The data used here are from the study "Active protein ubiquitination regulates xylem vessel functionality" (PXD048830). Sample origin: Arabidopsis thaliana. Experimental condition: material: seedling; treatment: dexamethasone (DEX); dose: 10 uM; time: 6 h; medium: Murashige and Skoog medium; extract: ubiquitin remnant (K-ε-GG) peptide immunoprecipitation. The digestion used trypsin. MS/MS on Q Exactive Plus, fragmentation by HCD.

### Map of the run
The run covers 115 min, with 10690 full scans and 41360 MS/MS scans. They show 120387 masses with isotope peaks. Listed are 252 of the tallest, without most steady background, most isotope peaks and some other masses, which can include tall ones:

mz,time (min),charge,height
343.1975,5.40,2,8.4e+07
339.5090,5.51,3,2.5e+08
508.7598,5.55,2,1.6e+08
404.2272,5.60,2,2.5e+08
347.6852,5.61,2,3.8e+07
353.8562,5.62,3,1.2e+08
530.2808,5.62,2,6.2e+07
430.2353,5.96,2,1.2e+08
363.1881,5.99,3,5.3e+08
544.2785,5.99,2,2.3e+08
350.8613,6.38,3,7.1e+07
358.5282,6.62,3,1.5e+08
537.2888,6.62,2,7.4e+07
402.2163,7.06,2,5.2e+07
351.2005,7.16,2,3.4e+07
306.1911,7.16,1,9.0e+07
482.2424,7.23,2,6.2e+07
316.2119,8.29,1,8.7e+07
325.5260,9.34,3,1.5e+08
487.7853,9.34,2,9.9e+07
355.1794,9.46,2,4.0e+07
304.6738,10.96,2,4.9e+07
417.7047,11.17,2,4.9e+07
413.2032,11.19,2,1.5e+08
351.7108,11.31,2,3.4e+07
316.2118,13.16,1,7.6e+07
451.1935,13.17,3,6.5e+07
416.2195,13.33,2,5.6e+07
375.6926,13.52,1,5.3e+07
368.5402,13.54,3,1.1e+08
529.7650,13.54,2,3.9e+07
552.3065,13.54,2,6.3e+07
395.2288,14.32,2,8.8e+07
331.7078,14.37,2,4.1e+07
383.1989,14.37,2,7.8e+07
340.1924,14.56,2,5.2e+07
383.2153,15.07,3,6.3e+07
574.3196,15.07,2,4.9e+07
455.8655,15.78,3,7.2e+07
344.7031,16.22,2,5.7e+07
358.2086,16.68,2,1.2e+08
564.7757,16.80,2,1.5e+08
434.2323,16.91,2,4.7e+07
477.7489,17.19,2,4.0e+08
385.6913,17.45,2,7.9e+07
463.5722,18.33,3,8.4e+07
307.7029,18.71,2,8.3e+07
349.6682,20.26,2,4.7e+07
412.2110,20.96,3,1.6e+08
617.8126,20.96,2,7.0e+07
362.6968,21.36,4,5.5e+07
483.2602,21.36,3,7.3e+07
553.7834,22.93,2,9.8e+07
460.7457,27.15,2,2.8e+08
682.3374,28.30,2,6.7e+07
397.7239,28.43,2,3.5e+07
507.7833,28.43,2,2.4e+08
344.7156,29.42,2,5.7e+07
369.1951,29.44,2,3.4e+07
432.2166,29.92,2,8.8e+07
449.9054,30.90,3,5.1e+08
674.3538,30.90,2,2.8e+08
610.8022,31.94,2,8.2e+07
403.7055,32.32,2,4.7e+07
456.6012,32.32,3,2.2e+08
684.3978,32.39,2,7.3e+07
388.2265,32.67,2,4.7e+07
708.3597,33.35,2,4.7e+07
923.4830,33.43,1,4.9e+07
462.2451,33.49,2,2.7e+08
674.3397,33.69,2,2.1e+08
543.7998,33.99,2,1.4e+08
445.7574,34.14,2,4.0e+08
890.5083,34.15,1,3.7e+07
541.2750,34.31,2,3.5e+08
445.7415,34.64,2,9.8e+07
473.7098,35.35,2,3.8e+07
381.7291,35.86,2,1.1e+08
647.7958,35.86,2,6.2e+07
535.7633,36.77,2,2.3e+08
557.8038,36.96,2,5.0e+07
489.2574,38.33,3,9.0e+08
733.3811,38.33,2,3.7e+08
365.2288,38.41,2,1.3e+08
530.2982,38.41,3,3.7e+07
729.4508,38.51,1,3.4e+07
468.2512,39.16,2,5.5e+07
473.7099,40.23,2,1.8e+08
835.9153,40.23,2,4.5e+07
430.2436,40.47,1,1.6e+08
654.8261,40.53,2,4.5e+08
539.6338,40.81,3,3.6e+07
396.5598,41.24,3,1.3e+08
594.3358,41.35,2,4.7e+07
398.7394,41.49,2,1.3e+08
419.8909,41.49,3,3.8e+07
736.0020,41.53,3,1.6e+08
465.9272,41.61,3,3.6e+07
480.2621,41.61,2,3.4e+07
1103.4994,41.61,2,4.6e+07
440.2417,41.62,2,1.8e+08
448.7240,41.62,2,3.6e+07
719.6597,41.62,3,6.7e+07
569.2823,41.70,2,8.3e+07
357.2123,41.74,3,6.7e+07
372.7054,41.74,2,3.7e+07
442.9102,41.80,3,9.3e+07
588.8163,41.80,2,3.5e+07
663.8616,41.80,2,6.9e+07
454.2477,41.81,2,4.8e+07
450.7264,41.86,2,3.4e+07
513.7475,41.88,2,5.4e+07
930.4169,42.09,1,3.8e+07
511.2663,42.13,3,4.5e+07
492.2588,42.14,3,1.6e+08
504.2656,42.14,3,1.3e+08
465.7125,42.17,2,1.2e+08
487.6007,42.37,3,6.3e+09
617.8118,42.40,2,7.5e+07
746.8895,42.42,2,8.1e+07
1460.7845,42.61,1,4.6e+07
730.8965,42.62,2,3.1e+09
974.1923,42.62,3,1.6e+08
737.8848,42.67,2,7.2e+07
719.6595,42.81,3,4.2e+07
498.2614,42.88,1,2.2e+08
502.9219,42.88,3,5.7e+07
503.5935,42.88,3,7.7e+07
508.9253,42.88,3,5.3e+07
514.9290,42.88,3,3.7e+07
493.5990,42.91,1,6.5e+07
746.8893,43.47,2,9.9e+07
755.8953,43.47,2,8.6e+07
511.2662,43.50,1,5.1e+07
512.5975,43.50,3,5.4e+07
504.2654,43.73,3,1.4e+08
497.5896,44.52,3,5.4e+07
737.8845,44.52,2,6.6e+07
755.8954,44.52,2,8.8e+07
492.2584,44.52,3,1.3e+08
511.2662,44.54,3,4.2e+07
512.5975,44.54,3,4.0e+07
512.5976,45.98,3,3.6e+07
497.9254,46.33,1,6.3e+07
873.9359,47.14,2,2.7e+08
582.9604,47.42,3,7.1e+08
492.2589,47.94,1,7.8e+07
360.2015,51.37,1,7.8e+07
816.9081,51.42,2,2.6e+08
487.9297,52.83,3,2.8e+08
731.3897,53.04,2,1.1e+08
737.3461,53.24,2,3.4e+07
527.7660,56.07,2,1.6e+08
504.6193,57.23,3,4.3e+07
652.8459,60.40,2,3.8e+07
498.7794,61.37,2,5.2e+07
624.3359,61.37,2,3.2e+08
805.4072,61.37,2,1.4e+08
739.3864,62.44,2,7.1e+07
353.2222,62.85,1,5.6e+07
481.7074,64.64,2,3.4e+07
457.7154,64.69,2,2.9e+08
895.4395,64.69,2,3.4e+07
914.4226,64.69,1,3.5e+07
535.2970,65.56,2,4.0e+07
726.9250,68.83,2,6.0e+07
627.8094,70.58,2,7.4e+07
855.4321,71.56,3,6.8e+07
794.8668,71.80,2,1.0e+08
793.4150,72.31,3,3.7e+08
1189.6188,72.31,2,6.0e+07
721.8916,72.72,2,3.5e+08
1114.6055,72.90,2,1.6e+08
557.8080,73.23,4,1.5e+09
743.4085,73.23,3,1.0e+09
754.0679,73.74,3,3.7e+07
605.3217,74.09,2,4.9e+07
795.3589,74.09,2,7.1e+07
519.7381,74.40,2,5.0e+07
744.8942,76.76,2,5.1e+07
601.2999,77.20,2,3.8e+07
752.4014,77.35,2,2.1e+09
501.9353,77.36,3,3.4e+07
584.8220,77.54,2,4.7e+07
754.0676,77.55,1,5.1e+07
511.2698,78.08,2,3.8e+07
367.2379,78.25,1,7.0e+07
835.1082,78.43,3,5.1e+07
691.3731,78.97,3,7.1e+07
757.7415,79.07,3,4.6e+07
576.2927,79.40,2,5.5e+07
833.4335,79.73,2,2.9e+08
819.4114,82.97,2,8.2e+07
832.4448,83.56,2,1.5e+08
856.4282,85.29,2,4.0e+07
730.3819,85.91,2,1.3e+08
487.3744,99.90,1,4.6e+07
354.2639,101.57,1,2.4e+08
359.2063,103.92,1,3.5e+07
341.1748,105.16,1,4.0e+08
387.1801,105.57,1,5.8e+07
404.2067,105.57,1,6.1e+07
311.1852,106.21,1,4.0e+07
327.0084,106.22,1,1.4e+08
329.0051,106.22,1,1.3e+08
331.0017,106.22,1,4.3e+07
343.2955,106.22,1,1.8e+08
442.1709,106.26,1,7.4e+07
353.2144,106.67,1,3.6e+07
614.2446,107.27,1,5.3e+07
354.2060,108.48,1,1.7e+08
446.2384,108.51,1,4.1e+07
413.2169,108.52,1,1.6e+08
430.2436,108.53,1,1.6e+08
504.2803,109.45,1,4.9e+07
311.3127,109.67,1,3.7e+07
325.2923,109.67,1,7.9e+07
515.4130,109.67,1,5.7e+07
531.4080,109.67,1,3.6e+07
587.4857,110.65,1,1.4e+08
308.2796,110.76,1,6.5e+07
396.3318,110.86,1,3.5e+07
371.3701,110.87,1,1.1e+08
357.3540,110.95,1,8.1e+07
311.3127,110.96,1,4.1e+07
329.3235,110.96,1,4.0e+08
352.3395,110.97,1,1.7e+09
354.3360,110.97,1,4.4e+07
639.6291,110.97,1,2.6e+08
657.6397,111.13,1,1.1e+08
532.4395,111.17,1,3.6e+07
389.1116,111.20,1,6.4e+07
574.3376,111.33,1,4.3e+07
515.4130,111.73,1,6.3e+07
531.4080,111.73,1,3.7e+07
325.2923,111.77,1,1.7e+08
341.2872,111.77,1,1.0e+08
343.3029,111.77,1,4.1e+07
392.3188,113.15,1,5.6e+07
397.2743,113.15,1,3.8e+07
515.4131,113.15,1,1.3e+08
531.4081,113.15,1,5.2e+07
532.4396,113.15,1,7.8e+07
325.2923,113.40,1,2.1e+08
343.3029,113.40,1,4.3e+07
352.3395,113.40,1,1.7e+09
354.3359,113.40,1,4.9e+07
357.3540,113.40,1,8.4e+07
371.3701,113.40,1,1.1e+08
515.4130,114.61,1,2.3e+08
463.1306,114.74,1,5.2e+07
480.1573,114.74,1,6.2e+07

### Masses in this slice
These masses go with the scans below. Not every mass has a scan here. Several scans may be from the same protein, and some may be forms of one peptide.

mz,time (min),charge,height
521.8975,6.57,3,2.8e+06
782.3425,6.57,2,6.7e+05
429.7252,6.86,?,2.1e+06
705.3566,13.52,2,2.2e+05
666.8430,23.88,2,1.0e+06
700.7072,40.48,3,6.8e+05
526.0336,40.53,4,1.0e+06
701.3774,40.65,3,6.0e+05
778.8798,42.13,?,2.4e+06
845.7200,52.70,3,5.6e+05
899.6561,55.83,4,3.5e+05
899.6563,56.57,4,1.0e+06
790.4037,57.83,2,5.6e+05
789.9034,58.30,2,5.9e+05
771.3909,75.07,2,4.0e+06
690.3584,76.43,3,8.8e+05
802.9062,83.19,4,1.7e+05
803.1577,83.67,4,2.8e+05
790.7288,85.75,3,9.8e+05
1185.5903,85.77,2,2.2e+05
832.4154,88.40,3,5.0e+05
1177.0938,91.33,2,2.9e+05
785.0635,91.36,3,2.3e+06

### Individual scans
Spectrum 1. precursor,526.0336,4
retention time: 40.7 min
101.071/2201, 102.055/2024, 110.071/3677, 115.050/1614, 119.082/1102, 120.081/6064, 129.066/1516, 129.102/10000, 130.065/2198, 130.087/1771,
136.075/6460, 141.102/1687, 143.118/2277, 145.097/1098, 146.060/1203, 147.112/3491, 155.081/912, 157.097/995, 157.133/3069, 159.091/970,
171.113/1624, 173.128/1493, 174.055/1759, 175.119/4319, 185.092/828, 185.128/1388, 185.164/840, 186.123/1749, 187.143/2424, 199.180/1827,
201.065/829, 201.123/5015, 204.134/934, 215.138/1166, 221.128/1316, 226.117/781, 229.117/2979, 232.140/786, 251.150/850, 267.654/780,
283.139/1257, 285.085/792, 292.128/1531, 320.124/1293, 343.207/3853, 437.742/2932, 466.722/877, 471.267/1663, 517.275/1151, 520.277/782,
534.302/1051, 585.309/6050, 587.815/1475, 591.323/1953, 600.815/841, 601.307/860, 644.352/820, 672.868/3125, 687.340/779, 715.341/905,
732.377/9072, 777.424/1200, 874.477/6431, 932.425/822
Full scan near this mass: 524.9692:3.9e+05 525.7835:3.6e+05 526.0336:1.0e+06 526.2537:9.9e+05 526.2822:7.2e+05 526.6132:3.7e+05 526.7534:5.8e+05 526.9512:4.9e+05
Labelled peaks:
mz,ion
175.119,y1 +R
534.302,y4 +PVY
267.654,y4(2+)
591.323,y5 +G
777.424,y7 +SV
874.477,y8 +P
437.742,y8(2+)
587.815,y11(2+) +DGK
644.352,y12(2+) +I
672.868,y13(2+) +G
229.117,b2 +VE
517.275,y4-NH3
201.123,a2
102.055,Imm-E
136.075,Imm-Y
Best candidate: VEEGVK(gg)GIDGKPSVGPVYR picked at isotope +1
Estimated probability: 98%

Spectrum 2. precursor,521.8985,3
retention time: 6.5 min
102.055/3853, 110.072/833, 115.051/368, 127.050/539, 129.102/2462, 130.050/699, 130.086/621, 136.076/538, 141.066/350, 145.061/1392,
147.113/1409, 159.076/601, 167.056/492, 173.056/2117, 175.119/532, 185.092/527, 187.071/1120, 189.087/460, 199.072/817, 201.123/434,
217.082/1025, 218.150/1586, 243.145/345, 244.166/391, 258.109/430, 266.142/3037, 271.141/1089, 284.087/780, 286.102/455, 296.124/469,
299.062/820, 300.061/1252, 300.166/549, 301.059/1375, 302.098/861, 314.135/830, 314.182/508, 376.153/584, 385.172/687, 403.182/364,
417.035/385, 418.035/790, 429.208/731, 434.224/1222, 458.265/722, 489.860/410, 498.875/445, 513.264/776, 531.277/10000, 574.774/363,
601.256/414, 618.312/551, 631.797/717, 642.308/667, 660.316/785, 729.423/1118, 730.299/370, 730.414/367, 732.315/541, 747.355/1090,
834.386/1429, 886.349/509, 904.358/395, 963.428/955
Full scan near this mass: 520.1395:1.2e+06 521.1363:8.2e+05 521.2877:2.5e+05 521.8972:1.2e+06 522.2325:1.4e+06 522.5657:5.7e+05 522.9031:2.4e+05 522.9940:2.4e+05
Labelled peaks:
mz,ion
147.113,y1 +K
218.150,y2 +A
434.224,y4 +SE
531.277,y5 +P
266.142,y5(2+)
660.316,y6 +E
747.355,y7 +S
834.386,y8 +S
963.428,y9 +E
631.797,y11(2+) +GK(gg)
173.056,b2 +DG
302.098,b3 +E
601.256,b5 +GK(gg)
730.299,b6 +E
904.358,b8 +SS
129.102,y1-H2O
130.086,y1-NH3
201.123,y2-NH3
513.264,y5-H2O
642.308,y6-H2O
284.087,b3-H2O
886.349,b8-H2O
145.061,a2
159.076,GE-CO internal
185.092,PS internal
187.071,GE internal
189.087,ES-CO internal
199.072,ES-H2O internal
217.082,ES internal
296.124,SEP-H2O internal
300.166,GK(gg) internal
314.135,SEP internal
385.172,PSEA internal
429.208,EGK(gg) internal
102.055,Imm-E
Best candidate: DGEGK(gg)ESSEPSEAK
Estimated probability: 99%

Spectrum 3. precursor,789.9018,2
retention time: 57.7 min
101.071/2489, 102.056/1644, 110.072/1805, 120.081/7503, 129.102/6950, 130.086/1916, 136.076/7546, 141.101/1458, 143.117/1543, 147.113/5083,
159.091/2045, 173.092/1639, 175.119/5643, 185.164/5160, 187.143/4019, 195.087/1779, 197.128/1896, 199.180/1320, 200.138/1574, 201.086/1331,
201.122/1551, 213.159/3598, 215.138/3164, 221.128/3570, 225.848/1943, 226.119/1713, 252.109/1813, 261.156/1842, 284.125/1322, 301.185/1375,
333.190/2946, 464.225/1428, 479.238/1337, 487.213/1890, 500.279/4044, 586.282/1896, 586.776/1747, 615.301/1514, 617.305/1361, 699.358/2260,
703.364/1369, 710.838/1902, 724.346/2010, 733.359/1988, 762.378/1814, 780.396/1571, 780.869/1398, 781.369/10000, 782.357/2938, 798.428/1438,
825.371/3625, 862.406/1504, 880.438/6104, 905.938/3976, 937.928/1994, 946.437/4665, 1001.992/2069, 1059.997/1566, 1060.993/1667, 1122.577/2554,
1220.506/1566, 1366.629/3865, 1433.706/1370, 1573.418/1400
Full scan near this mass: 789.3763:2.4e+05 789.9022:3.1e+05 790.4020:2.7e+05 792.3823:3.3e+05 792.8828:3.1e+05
Labelled peaks:
mz,ion
147.113,y1 +K
333.190,y2 +W
464.225,y3 +M
724.346,y5 +PY
781.369,y6 +G
880.438,y7 +V
1122.577,y8 +K(gg)
1366.629,y10 +DE
733.359,y11(2+) +V
213.159,b2 +IV
699.358,b5 +DEK(gg)
798.428,b6 +V
129.102,y1-H2O
130.086,y1-NH3
617.305,y9-H2O(2+)
615.301,b10-NH3(2+)
185.164,a2
487.213,DEK(gg) internal
586.282,VDEK(gg) internal
102.056,Imm-E
136.076,Imm-Y
159.091,Imm-W
Best candidate: IVDEK(gg)VGPYMWK
Estimated probability: 99%

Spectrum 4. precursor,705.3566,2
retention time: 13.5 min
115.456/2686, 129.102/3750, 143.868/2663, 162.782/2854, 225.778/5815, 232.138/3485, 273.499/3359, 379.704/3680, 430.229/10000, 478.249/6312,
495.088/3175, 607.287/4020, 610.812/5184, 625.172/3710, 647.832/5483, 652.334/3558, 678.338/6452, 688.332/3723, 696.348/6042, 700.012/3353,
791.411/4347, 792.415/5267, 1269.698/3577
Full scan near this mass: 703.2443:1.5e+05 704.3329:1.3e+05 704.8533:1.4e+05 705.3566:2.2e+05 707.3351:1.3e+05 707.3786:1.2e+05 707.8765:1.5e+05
Labelled peaks:
mz,ion
478.249,y4
607.287,y5 +E
678.338,y6 +A
791.411,y7 +I
129.102,y1-H2O
652.334,y11-NH3(2+)
792.415,y7+i
Best candidate: STGEK(gg)IAETTEK picked at isotope +2
Estimated probability: 90%

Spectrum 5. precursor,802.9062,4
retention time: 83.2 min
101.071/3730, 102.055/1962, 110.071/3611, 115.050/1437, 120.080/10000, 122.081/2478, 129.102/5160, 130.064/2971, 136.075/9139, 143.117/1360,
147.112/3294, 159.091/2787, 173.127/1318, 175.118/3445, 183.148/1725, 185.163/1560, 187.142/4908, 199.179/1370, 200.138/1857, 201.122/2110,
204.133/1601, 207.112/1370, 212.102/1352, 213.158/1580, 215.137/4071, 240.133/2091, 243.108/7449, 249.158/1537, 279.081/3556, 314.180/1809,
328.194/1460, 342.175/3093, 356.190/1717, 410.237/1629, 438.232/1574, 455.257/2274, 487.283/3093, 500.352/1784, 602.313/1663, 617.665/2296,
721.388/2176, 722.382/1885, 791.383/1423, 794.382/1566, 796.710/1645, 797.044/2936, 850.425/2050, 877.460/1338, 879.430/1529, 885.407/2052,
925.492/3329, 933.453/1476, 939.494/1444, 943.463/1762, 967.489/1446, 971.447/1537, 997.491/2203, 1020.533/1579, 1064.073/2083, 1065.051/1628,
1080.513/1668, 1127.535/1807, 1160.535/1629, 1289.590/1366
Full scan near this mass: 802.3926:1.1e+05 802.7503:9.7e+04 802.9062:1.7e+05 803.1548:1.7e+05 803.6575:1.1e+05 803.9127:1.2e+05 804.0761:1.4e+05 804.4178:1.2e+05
Labelled peaks:
mz,ion
147.112,y1 +K
487.283,y5
721.388,y7 +SF
850.425,y8 +E
997.491,y9 +F
1289.590,y11 +EY
115.050,b2 +GG
243.108,b3 +Q
342.175,b4 +V
455.257,b5 +I
129.102,y1-H2O
438.232,b5-NH3
939.494,b10-NH3
314.180,a4
101.071,Imm-Q
102.055,Imm-E
110.071,Imm-H
120.080,Imm-F
136.075,Imm-Y
Best candidate: GGQVIYAGPLGQNSHK(gg)VVEYFESFPGVSK
Estimated probability: 90%

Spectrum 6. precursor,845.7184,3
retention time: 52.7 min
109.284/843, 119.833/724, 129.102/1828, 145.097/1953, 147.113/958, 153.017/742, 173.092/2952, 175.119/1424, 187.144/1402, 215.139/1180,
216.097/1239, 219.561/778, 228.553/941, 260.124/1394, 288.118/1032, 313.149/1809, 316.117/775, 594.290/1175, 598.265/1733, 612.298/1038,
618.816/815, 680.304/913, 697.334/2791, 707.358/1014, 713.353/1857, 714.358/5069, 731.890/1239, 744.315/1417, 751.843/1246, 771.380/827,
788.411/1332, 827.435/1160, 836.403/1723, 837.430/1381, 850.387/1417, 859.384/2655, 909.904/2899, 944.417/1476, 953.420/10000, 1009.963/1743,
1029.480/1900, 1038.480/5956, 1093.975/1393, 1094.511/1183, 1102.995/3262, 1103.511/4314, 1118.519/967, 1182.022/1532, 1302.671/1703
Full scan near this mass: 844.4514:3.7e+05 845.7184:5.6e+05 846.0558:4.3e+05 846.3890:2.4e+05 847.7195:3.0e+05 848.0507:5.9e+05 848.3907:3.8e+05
Labelled peaks:
mz,ion
175.119,y1 +R
744.315,y6
1029.480,y9 +AIT
594.290,y11(2+) +AS
751.843,y14(2+) +GEE
859.384,y16(2+) +NT
909.904,y17(2+) +T
953.420,y18(2+) +S
1009.963,y19(2+) +L
1038.480,y20(2+) +G
1102.995,y21(2+) +E
1182.022,y23(2+) +SA
173.092,b2 +TA
260.124,b3 +S
850.387,y16-H2O(2+)
944.417,y18-H2O(2+)
1093.975,y21-H2O(2+)
313.149,b4-H2O
612.298,b7-H2O
145.097,a2
187.144,IT-CO internal
215.139,IT internal
216.097,TN internal
288.118,SAE internal
Best candidate: TASAEGLSTNTGEEASAITHDETSR
Estimated probability: 99%

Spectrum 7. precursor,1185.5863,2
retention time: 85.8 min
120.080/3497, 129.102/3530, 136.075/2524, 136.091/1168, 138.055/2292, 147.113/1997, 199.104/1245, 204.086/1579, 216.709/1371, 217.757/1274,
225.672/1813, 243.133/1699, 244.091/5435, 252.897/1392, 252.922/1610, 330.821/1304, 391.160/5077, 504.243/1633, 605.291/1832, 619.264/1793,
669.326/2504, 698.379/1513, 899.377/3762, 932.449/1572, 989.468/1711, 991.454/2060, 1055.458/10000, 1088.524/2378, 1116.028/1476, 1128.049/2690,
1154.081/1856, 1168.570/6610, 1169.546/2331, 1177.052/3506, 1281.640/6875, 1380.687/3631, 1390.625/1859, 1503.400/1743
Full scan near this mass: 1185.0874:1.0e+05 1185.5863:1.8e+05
Labelled peaks:
mz,ion
147.113,y1 +K
669.326,y5
899.377,y7 +DD
1055.458,y9 +GV
1168.570,y10 +L
1281.640,y11 +L
1380.687,y12 +V
244.091,b2 +DQ
391.160,b3 +F
504.243,b4 +L
619.264,b5 +D
989.468,b7 +QK(gg)
1088.524,b8 +V
129.102,y1-H2O
120.080,Imm-F
Best candidate: DQFLDQK(gg)VLLGVDDM(ox)DIFK picked at isotope +1
Estimated probability: 99%

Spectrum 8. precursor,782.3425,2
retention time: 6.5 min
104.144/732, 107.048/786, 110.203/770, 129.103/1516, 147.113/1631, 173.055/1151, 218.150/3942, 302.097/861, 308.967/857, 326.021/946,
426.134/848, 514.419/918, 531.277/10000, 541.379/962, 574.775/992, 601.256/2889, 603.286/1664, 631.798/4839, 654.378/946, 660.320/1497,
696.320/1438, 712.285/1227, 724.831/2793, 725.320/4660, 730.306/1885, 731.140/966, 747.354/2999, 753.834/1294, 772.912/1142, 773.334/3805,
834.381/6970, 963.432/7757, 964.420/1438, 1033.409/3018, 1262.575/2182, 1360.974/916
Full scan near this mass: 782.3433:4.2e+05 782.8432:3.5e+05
The same neutral mass as scan 2, at another charge and at about the same time. Shared peaks include that scan's y1, y2, y5, y6, y7, y8, y9 and y11(2+).
Labelled peaks:
mz,ion
147.113,y1 +K
218.150,y2 +A
531.277,y5 +PSE
660.320,y6 +E
747.354,y7 +S
834.381,y8 +S
963.432,y9 +E
603.286,y10(2+) +K(gg)
1262.575,y11 +G
631.798,y11(2+)
696.320,y12(2+) +E
724.831,y13(2+) +G
173.055,b2 +DG
302.097,b3 +E
601.256,b5 +GK(gg)
730.306,b6 +E
1033.409,b9 +SSE
129.103,y1-H2O
712.285,b6-H2O
773.334,precursor-H2O(2+)
Best candidate: DGEGK(gg)ESSEPSEAK
Estimated probability: 99%

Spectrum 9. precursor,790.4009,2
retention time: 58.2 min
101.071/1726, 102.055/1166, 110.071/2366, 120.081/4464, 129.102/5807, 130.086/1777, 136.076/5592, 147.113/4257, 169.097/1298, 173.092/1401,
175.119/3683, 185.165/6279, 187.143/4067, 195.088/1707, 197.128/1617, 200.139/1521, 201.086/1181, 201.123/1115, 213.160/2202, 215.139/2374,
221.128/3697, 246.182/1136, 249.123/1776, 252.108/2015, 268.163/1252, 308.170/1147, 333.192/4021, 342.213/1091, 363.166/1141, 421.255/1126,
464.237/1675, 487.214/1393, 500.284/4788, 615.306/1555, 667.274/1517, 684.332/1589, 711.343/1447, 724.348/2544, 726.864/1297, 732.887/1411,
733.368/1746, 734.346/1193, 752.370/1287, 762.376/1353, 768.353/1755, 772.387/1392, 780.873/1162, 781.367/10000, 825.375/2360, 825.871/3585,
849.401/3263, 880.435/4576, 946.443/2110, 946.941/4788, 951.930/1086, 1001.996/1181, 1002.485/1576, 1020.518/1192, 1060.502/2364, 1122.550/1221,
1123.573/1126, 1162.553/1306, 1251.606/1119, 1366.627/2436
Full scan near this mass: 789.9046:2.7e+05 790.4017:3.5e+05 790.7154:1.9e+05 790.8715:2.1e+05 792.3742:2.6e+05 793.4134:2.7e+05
Labelled peaks:
mz,ion
147.113,y1 +K
333.192,y2 +W
464.237,y3 +M
724.348,y5 +PY
781.367,y6 +G
880.435,y7 +V
1251.606,y9 +EK(gg)
1366.627,y10 +D
733.368,y11(2+) +V
213.160,b2 +IV
129.102,y1-H2O
130.086,y1-NH3
615.306,b10-NH3(2+)
185.165,a2
487.214,DEK(gg) internal
102.055,Imm-E
136.076,Imm-Y
Best candidate: IVDEK(gg)VGPYMWK picked at isotope +1
Estimated probability: 99%

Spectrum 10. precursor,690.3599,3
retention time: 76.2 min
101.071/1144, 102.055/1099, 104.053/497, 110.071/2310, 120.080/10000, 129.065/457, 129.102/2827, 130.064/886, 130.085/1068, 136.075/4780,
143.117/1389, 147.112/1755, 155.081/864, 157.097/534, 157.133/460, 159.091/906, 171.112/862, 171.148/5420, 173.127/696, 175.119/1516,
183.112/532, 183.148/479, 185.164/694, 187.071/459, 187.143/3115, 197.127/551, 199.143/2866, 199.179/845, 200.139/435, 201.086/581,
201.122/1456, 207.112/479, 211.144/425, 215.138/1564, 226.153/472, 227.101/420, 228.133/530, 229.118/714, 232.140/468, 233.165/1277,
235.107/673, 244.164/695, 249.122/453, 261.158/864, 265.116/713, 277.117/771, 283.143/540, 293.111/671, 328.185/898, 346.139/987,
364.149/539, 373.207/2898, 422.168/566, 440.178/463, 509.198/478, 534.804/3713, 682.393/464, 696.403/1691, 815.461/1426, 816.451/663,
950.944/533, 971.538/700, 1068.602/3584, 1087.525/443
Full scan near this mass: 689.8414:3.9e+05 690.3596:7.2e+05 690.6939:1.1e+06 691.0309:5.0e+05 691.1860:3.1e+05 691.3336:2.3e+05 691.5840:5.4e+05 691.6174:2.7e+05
Labelled peaks:
mz,ion
147.112,y1 +K
373.207,y3 +PE
815.461,y6 +SK(gg)I
1068.602,y9 +PGV
534.804,y9(2+)
199.143,b2 +VV
328.185,b3 +E
129.102,y1-H2O
130.085,y1-NH3
171.148,a2
155.081,PG internal
157.097,GV internal
183.148,IP-CO internal
201.122,VE-CO internal
207.112,SF-CO internal
211.144,IP internal
227.101,PE internal
229.118,VE internal
235.107,SF internal
249.122,FE-CO internal
265.116,EY-CO internal
277.117,FE internal
293.111,EY internal
346.139,FES-H2O internal
364.149,FES internal
422.168,EYF-H2O internal
440.178,EYF internal
696.403,PGVSK(gg)I internal
102.055,Imm-E
120.080,Imm-F
136.075,Imm-Y
Best candidate: VVEYFESFPGVSK(gg)IPEK
Estimated probability: 90%

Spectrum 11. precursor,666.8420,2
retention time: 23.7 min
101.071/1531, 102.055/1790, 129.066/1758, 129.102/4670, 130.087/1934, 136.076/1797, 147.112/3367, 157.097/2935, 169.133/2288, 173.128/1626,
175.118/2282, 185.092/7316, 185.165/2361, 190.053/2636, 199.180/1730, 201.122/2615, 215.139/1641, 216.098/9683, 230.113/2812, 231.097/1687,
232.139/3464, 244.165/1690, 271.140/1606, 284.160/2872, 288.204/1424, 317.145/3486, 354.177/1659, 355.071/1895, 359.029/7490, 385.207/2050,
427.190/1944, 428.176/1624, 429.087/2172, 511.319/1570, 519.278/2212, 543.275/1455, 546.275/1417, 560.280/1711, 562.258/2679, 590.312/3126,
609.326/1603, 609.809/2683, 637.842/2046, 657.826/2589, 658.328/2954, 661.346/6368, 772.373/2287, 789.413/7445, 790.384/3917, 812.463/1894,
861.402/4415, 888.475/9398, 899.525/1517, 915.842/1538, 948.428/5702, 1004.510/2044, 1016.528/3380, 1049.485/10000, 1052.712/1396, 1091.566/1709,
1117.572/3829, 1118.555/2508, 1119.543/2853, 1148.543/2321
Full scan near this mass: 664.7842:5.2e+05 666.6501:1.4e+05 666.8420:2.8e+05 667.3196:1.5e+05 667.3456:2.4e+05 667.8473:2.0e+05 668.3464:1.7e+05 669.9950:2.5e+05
Labelled peaks:
mz,ion
147.112,y1 +K
519.278,y5
590.312,y6 +A
661.346,y7 +A
789.413,y8 +Q
888.475,y9 +V
1016.528,y10 +Q
1117.572,y11 +T
216.098,b2 +TN
317.145,b3 +T
129.102,y1-H2O
130.087,y1-NH3
772.373,y8-NH3
427.190,b4-H2O
428.176,b4-NH3
657.826,precursor-H2O(2+)
658.328,precursor-NH3(2+)
230.113,AAS internal
271.140,QAA internal
101.071,Imm-Q
Best candidate: TNTQVQAASDAVK
Estimated probability: 99%

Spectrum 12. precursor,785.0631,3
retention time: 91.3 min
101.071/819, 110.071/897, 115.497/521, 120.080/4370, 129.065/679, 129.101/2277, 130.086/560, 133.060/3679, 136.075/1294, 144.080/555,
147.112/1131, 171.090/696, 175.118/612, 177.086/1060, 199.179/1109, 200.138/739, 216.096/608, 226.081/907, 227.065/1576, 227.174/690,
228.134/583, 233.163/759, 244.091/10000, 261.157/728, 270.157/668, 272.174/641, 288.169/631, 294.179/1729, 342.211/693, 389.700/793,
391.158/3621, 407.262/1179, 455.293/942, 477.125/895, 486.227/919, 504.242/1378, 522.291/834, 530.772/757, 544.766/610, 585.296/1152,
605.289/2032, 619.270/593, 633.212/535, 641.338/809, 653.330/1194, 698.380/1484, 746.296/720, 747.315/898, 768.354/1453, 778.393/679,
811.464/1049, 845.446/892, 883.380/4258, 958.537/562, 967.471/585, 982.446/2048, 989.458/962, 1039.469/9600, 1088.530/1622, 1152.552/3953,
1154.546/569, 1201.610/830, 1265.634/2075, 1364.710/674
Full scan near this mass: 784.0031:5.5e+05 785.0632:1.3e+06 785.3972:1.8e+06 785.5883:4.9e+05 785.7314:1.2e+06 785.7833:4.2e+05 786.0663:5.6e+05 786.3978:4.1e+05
Labelled peaks:
mz,ion
147.112,y1 +K
294.179,y2 +F
407.262,y3 +I
522.291,y4 +D
653.330,y5 +M
768.354,y6 +D
883.380,y7 +D
982.446,y8 +V
1039.469,y9 +G
1152.552,y10 +L
1265.634,y11 +L
1364.710,y12 +V
244.091,b2 +DQ
391.158,b3 +F
504.242,b4 +L
619.270,b5 +D
989.458,b7 +QK(gg)
1088.530,b8 +V
544.766,b8(2+)
1201.610,b9 +L
129.101,y1-H2O
130.086,y1-NH3
226.081,b2-H2O
227.065,b2-NH3
486.227,b4-H2O
216.096,a2
199.179,LL-CO internal
227.174,LL internal
233.163,FL-CO internal
261.157,FL internal
342.211,K(gg)V internal
455.293,K(gg)VL internal
477.125,DDMD internal
585.296,DQK(gg)V internal
101.071,Imm-Q
120.080,Imm-F
Best candidate: DQFLDQK(gg)VLLGVDDMDIFK
Estimated probability: 99%

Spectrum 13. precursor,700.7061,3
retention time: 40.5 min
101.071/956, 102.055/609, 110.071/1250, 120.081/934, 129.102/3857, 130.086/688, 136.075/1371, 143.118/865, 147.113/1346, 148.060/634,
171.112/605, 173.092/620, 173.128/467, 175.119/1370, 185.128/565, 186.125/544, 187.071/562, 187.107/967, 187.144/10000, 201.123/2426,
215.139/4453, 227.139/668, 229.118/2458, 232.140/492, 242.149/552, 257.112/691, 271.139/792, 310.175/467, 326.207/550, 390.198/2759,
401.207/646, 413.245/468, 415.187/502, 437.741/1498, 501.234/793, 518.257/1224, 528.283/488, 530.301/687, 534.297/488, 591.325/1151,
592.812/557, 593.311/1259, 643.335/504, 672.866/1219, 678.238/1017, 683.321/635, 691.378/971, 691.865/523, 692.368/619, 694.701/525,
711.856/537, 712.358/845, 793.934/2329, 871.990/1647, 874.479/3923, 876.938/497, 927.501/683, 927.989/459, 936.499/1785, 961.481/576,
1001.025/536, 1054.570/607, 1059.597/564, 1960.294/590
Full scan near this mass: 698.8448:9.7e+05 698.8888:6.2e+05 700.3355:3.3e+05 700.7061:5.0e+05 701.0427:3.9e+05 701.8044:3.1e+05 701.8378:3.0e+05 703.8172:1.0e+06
Labelled peaks:
mz,ion
175.119,y1 +R
534.297,y4 +PVY
591.325,y5 +G
874.479,y8 +PSV
437.741,y8(2+)
1059.597,y10 +GK
530.301,y10(2+)
672.866,y13(2+) +GID
793.934,y14(2+) +K(gg)
871.990,y16(2+) +GV
936.499,y17(2+) +E
1001.025,y18(2+) +E
229.118,b2 +VE
415.187,b4 +EG
927.501,y17-H2O(2+)
927.989,y17-NH3(2+)
201.123,a2
694.701,precursor-H2O(3+)
102.055,Imm-E
136.075,Imm-Y
Best candidate: VEEGVK(gg)GIDGKPSVGPVYR
Estimated probability: 99%

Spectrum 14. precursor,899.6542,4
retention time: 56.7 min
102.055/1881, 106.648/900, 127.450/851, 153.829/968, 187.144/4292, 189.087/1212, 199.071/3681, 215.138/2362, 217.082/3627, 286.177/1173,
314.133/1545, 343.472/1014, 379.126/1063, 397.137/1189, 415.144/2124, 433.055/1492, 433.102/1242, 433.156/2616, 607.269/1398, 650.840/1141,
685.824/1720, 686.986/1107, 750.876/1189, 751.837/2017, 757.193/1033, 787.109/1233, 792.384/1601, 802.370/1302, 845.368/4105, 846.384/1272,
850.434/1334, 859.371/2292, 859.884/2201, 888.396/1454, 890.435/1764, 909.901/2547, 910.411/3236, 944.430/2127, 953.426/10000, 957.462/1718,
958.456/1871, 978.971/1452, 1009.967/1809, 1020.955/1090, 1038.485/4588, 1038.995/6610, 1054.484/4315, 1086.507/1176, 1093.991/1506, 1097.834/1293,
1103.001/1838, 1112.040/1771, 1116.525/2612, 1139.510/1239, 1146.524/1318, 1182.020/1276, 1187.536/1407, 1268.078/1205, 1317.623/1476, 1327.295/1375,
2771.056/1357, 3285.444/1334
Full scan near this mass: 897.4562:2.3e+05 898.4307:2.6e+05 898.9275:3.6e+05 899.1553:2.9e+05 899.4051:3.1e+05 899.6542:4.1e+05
Labelled peaks:
mz,ion
607.269,y5
845.368,y7 +TH
958.456,y8 +I
1116.525,y10 +SA
751.837,y14(2+)
802.370,y15(2+) +T
859.371,y16(2+) +N
909.901,y17(2+) +T
953.426,y18(2+) +S
1009.967,y19(2+) +L
1038.485,y20(2+) +G
1103.001,y21(2+) +E
1182.020,y23(2+) +SA
1268.078,y25(2+) +TA
1054.484,y30(3+)
217.082,b2 +ES
433.156,b4 +SE
888.396,b17(2+)
1139.510,b22(2+)
944.430,y18-H2O(2+)
1093.991,y21-H2O(2+)
199.071,b2-H2O
415.144,b4-H2O
102.055,a1
189.087,a2
187.144,IT-CO internal
215.138,IT internal
286.177,AIT internal
314.133,SEP internal
1038.995,y20(2+)+i
Best candidate: ESSEPSEAK(gg)TASAEGLSTNTGEEASAITHDETSR picked at isotope +2
Estimated probability: 99%

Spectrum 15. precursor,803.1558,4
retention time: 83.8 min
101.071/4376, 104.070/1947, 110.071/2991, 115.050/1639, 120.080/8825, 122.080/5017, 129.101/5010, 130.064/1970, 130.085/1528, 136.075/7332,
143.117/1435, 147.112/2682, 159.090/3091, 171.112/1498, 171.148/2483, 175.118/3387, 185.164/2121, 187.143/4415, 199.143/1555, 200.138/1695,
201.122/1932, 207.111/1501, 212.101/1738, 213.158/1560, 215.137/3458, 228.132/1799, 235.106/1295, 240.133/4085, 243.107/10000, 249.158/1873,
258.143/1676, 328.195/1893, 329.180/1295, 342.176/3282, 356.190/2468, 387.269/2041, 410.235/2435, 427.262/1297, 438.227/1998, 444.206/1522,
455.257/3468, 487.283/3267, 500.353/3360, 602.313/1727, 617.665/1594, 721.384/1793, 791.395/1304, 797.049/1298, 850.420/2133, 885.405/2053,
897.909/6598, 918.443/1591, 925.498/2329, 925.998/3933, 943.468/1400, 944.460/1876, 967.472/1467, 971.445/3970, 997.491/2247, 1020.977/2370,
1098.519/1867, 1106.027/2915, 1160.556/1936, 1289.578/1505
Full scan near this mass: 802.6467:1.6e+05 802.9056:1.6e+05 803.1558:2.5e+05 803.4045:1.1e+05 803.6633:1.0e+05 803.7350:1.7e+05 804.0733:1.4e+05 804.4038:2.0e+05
Labelled peaks:
mz,ion
147.112,y1 +K
487.283,y5
721.384,y7 +SF
850.420,y8 +E
997.491,y9 +F
1160.556,y10 +Y
115.050,b2 +GG
243.107,b3 +Q
342.176,b4 +V
455.257,b5 +I
129.101,y1-H2O
130.085,y1-NH3
438.227,b5-NH3
427.262,a5
101.071,Imm-Q
110.071,Imm-H
120.080,Imm-F
136.075,Imm-Y
Best candidate: GGQVIYAGPLGQNSHK(gg)VVEYFESFPGVSK picked at isotope +1
Estimated probability: 70%
Runners-up: GGQVIYAGPLGQN(deam)SHK(gg)VVEYFESFPGVSK 15%; another sequence or form 15%
The 1 Da shift has two readings: isotope or deamidation.

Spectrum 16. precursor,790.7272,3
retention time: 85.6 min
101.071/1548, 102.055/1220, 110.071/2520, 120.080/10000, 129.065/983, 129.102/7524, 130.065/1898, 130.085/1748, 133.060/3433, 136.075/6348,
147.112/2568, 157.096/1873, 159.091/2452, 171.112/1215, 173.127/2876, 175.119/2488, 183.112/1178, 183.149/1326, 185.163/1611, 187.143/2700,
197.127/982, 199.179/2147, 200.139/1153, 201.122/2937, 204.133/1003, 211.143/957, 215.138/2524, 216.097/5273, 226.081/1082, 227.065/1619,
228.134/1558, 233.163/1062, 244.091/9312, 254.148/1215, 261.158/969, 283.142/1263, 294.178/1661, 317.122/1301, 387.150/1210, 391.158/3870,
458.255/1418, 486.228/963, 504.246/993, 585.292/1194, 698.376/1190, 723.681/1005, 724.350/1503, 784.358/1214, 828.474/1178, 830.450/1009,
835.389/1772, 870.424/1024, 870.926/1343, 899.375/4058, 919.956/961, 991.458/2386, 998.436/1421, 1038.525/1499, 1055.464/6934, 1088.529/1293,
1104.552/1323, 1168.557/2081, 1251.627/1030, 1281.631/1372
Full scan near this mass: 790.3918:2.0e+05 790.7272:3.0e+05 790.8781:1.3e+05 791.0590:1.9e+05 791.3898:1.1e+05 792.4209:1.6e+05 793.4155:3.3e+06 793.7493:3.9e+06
Labelled peaks:
mz,ion
147.112,y1 +K
294.178,y2 +F
204.133,y3(2+) +I
899.375,y7
998.436,y8 +V
1055.464,y9 +G
1168.557,y10 +L
1281.631,y11 +L
244.091,b2 +DQ
391.158,b3 +F
504.246,b4 +L
1088.529,b8
129.102,y1-H2O
130.085,y1-NH3
1104.552,y10-CH4SO
226.081,b2-H2O
227.065,b2-NH3
486.228,b4-H2O
216.097,a2
157.096,GV internal
171.112,LG internal
233.163,FL-CO internal
261.158,FL internal
387.150,GVDD internal
585.292,DQK(gg)V internal
101.071,Imm-Q
120.080,Imm-F
Best candidate: DQFLDQK(gg)VLLGVDDM(ox)DIFK picked at isotope +1
Estimated probability: 99%

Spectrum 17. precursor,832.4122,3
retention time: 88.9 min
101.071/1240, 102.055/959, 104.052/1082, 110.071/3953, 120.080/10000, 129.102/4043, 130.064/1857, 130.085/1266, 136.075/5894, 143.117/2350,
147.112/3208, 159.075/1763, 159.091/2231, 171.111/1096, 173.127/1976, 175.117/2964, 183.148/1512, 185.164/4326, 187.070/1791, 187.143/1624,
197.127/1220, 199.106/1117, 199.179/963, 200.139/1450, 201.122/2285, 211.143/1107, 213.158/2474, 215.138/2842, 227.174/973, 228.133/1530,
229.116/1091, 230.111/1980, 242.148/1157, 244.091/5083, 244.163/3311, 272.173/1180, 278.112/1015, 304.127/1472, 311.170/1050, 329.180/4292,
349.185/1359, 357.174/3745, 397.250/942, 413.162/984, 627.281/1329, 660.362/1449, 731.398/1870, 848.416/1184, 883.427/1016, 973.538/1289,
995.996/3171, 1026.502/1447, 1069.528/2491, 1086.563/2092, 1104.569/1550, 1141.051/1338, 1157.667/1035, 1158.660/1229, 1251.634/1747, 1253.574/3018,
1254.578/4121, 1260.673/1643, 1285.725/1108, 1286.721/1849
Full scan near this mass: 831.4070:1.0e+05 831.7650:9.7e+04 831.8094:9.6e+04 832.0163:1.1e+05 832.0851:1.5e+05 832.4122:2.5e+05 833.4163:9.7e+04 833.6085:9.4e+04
Labelled peaks:
mz,ion
147.112,y1 +K
660.362,y7
731.398,y8 +A
973.538,y9 +K(gg)
1104.569,y10 +M
1251.634,y11 +F
995.996,y18(2+)
1069.528,y19(2+) +F
187.070,b2 +DA
244.091,b3 +G
357.174,b4 +I
129.102,y1-H2O
130.085,y1-NH3
1086.563,y10-H2O
159.075,a2
329.180,a4
230.111,ASA internal
242.148,AGI internal
413.162,PEAD internal
101.071,Imm-Q
102.055,Imm-E
104.052,Imm-M
120.080,Imm-F
Best candidate: DAGIFPEADVDLFMK(gg)ASAAQGVK picked at isotope +1
Estimated probability: 90%

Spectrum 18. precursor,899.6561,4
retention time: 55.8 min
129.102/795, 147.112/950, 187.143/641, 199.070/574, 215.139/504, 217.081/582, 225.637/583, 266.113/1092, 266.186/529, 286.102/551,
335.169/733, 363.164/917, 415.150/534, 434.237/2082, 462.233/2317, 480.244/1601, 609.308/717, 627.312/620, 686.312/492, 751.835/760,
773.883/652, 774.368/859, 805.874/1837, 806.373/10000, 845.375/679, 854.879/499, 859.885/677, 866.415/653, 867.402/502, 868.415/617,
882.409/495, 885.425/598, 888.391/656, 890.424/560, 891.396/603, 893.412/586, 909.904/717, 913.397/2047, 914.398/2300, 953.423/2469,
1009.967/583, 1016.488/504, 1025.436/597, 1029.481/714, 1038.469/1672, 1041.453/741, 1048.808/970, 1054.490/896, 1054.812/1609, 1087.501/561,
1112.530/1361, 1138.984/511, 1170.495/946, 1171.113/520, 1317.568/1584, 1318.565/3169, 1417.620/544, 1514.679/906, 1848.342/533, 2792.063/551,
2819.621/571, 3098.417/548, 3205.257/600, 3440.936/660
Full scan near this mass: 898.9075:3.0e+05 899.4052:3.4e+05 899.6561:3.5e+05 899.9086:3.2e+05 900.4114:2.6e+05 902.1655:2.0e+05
Labelled peaks:
mz,ion
845.375,y7
1029.481,y9 +AI
751.835,y14(2+)
909.904,y17(2+) +TNT
953.423,y18(2+) +S
1009.967,y19(2+) +L
1038.469,y20(2+) +G
1054.490,y30(3+)
217.081,b2 +ES
1318.565,b12
888.391,b17(2+)
199.070,b2-H2O
286.102,b3-H2O
415.150,b4-H2O
1041.453,b9-H2O
686.312,b13-H2O(2+)
Best candidate: ESSEPSEAK(gg)TASAEGLSTNTGEEASAITHDETSR picked at isotope +2
Estimated probability: 90%

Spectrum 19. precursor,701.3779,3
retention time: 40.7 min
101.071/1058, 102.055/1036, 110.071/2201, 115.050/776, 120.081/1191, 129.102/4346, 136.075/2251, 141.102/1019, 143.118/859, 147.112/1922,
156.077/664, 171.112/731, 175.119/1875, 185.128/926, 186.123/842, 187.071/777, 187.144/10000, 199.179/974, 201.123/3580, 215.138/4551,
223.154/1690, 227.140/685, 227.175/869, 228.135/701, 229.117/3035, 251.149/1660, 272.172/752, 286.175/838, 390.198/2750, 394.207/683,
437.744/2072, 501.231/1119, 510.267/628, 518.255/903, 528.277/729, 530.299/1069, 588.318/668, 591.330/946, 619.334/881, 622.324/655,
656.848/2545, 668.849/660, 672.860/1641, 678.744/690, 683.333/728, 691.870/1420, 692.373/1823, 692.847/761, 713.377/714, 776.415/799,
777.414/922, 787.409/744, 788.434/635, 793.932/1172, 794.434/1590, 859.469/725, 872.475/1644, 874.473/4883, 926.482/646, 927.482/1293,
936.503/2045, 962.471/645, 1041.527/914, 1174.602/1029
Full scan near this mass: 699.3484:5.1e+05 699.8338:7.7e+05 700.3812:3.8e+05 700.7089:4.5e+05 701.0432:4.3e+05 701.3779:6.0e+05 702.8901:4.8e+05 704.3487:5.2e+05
Labelled peaks:
mz,ion
175.119,y1 +R
591.330,y5
777.414,y7 +SV
874.473,y8 +P
437.744,y8(2+)
530.299,y10(2+) +GK
1174.602,y11 +D
672.860,y13(2+) +GI
793.932,y14(2+) +K(gg)
936.503,y17(2+) +EGV
229.117,b2 +VE
926.482,b8
1041.527,b9 +D
927.482,y17-H2O(2+)
201.123,a2
528.277,EGVK(gg) internal
102.055,Imm-E
136.075,Imm-Y
794.434,y14(2+)+i
Best candidate: VEEGVK(gg)GIDGKPSVGPVYR picked at isotope +2
Estimated probability: 90%
Runners-up: VEEGVKGIDGK(gg)PSVGPVYR picked at isotope +2 5%
Localization is not certain.

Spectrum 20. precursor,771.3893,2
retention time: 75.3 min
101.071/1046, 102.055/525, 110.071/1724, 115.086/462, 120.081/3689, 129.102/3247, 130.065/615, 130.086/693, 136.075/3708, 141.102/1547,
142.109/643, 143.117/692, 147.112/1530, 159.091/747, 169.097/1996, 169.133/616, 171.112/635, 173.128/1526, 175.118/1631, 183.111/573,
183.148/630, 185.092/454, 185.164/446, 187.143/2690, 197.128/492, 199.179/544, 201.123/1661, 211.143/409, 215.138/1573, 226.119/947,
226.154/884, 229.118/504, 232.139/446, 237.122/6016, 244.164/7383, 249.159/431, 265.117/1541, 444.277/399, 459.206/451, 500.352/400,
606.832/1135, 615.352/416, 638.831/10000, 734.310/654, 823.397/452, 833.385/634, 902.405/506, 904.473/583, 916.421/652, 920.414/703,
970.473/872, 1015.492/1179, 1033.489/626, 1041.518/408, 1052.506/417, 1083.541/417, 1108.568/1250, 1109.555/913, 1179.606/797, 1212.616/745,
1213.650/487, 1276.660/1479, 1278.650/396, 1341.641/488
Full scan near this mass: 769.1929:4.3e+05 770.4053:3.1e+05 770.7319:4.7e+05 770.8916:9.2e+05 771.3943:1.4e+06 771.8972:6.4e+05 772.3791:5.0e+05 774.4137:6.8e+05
Labelled peaks:
mz,ion
175.118,y1 +R
232.139,y2 +G
823.397,y6
970.473,y7 +F
1083.541,y8 +I
1212.616,y9 +E
1341.641,y10 +E
201.123,b2 +TV
459.206,b4 +EE
183.111,b2-H2O
173.128,a2
102.055,Imm-E
120.081,Imm-F
Best candidate: TVEEIFK(gg)DFSGR
Estimated probability: 85%
Runners-up: another sequence or form 15%

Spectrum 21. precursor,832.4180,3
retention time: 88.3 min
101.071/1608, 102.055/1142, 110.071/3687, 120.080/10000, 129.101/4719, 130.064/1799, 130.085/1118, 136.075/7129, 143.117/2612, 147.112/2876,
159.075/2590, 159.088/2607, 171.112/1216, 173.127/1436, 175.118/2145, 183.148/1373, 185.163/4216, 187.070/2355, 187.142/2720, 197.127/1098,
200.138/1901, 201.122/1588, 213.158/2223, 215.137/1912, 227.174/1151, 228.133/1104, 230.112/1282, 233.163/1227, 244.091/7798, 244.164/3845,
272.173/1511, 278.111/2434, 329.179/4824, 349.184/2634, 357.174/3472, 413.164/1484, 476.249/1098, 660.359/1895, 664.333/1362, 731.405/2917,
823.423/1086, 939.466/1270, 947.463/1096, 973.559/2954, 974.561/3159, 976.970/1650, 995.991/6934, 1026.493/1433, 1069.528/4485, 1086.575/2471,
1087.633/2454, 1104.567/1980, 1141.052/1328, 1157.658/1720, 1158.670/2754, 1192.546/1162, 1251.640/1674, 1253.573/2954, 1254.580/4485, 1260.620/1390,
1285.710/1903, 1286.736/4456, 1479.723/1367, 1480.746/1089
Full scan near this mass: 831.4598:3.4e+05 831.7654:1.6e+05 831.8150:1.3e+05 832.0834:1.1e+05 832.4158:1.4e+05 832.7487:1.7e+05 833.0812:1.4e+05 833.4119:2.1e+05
Labelled peaks:
mz,ion
147.112,y1 +K
660.359,y7
731.405,y8 +A
1104.567,y10 +MK(gg)
1251.640,y11 +F
947.463,y17(2+)
995.991,y18(2+) +P
1069.528,y19(2+) +F
187.070,b2 +DA
244.091,b3 +G
357.174,b4 +I
129.101,y1-H2O
130.085,y1-NH3
1086.575,y10-H2O
159.075,a2
329.179,a4
230.112,ASA internal
413.164,PEAD internal
101.071,Imm-Q
102.055,Imm-E
120.080,Imm-F
Best candidate: DAGIFPEADVDLFMK(gg)ASAAQGVK picked at isotope +1
Estimated probability: 98%

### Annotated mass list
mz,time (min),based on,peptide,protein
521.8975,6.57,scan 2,DGEGK(gg)ESSEPSEAK,MSBP2
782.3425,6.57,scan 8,DGEGK(gg)ESSEPSEAK,MSBP2
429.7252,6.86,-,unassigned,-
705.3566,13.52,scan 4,STGEK(gg)IAETTEK picked at isotope +2,MSBP2
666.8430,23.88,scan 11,TNTQVQAASDAVK,ARM repeat superfamily protein (F4IVJ8)
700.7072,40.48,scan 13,VEEGVK(gg)GIDGKPSVGPVYR,LACS1
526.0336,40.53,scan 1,VEEGVK(gg)GIDGKPSVGPVYR picked at isotope +1,LACS1
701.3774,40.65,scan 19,VEEGVK(gg)GIDGKPSVGPVYR picked at isotope +2 (site uncertain),LACS1
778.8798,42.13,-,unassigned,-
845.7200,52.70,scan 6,TASAEGLSTNTGEEASAITHDETSR,MSBP2
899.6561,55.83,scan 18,ESSEPSEAK(gg)TASAEGLSTNTGEEASAITHDETSR picked at isotope +2,MSBP2
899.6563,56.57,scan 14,ESSEPSEAK(gg)TASAEGLSTNTGEEASAITHDETSR picked at isotope +2,MSBP2
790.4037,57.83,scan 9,IVDEK(gg)VGPYMWK picked at isotope +1,LACS1
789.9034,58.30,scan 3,IVDEK(gg)VGPYMWK,LACS1
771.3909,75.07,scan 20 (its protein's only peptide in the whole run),TVEEIFK(gg)DFSGR,AL1 (rests on one peptide)
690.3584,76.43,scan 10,VVEYFESFPGVSK(gg)IPEK,ABCG36
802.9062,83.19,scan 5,GGQVIYAGPLGQNSHK(gg)VVEYFESFPGVSK,ABCG36
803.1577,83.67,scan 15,GGQVIYAGPLGQNSHK(gg)VVEYFESFPGVSK picked at isotope +1 (uncertain),ABCG36
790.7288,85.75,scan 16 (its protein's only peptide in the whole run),DQFLDQK(gg)VLLGVDDM(ox)DIFK picked at isotope +1,TPS5 (rests on one peptide)
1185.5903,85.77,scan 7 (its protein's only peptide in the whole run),DQFLDQK(gg)VLLGVDDM(ox)DIFK picked at isotope +1,TPS5 (rests on one peptide)
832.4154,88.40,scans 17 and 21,DAGIFPEADVDLFMK(gg)ASAAQGVK picked at isotope +1,ABCG36 (or a close relative)
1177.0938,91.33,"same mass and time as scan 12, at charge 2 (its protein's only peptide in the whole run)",DQFLDQK(gg)VLLGVDDMDIFK,TPS5 (rests on one peptide)
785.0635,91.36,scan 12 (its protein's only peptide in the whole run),DQFLDQK(gg)VLLGVDDMDIFK,TPS5 (rests on one peptide)

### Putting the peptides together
- Scans 1, 3, 9, 13 and 19: 2 peptides of Long chain acyl-CoA synthetase 1 (LACS1, O22898). These scans cover residues 8-26 and 66-77 of its 660 residues.
- Scans 2, 4, 6, 8, 14 and 18: 4 peptides of Membrane steroid-binding protein 2 (MSBP2, Q9M2Z4). These scans cover residues 170-220 of its 233 residues.
- Scans 5, 10, 15, 17 and 21: 3 peptides of ABC transporter G family member 36 (ABCG36, Q9XIE2). These scans cover residues 291-313 and 1095-1127 of its 1469 residues. 1 of the peptides could also come from a close relative.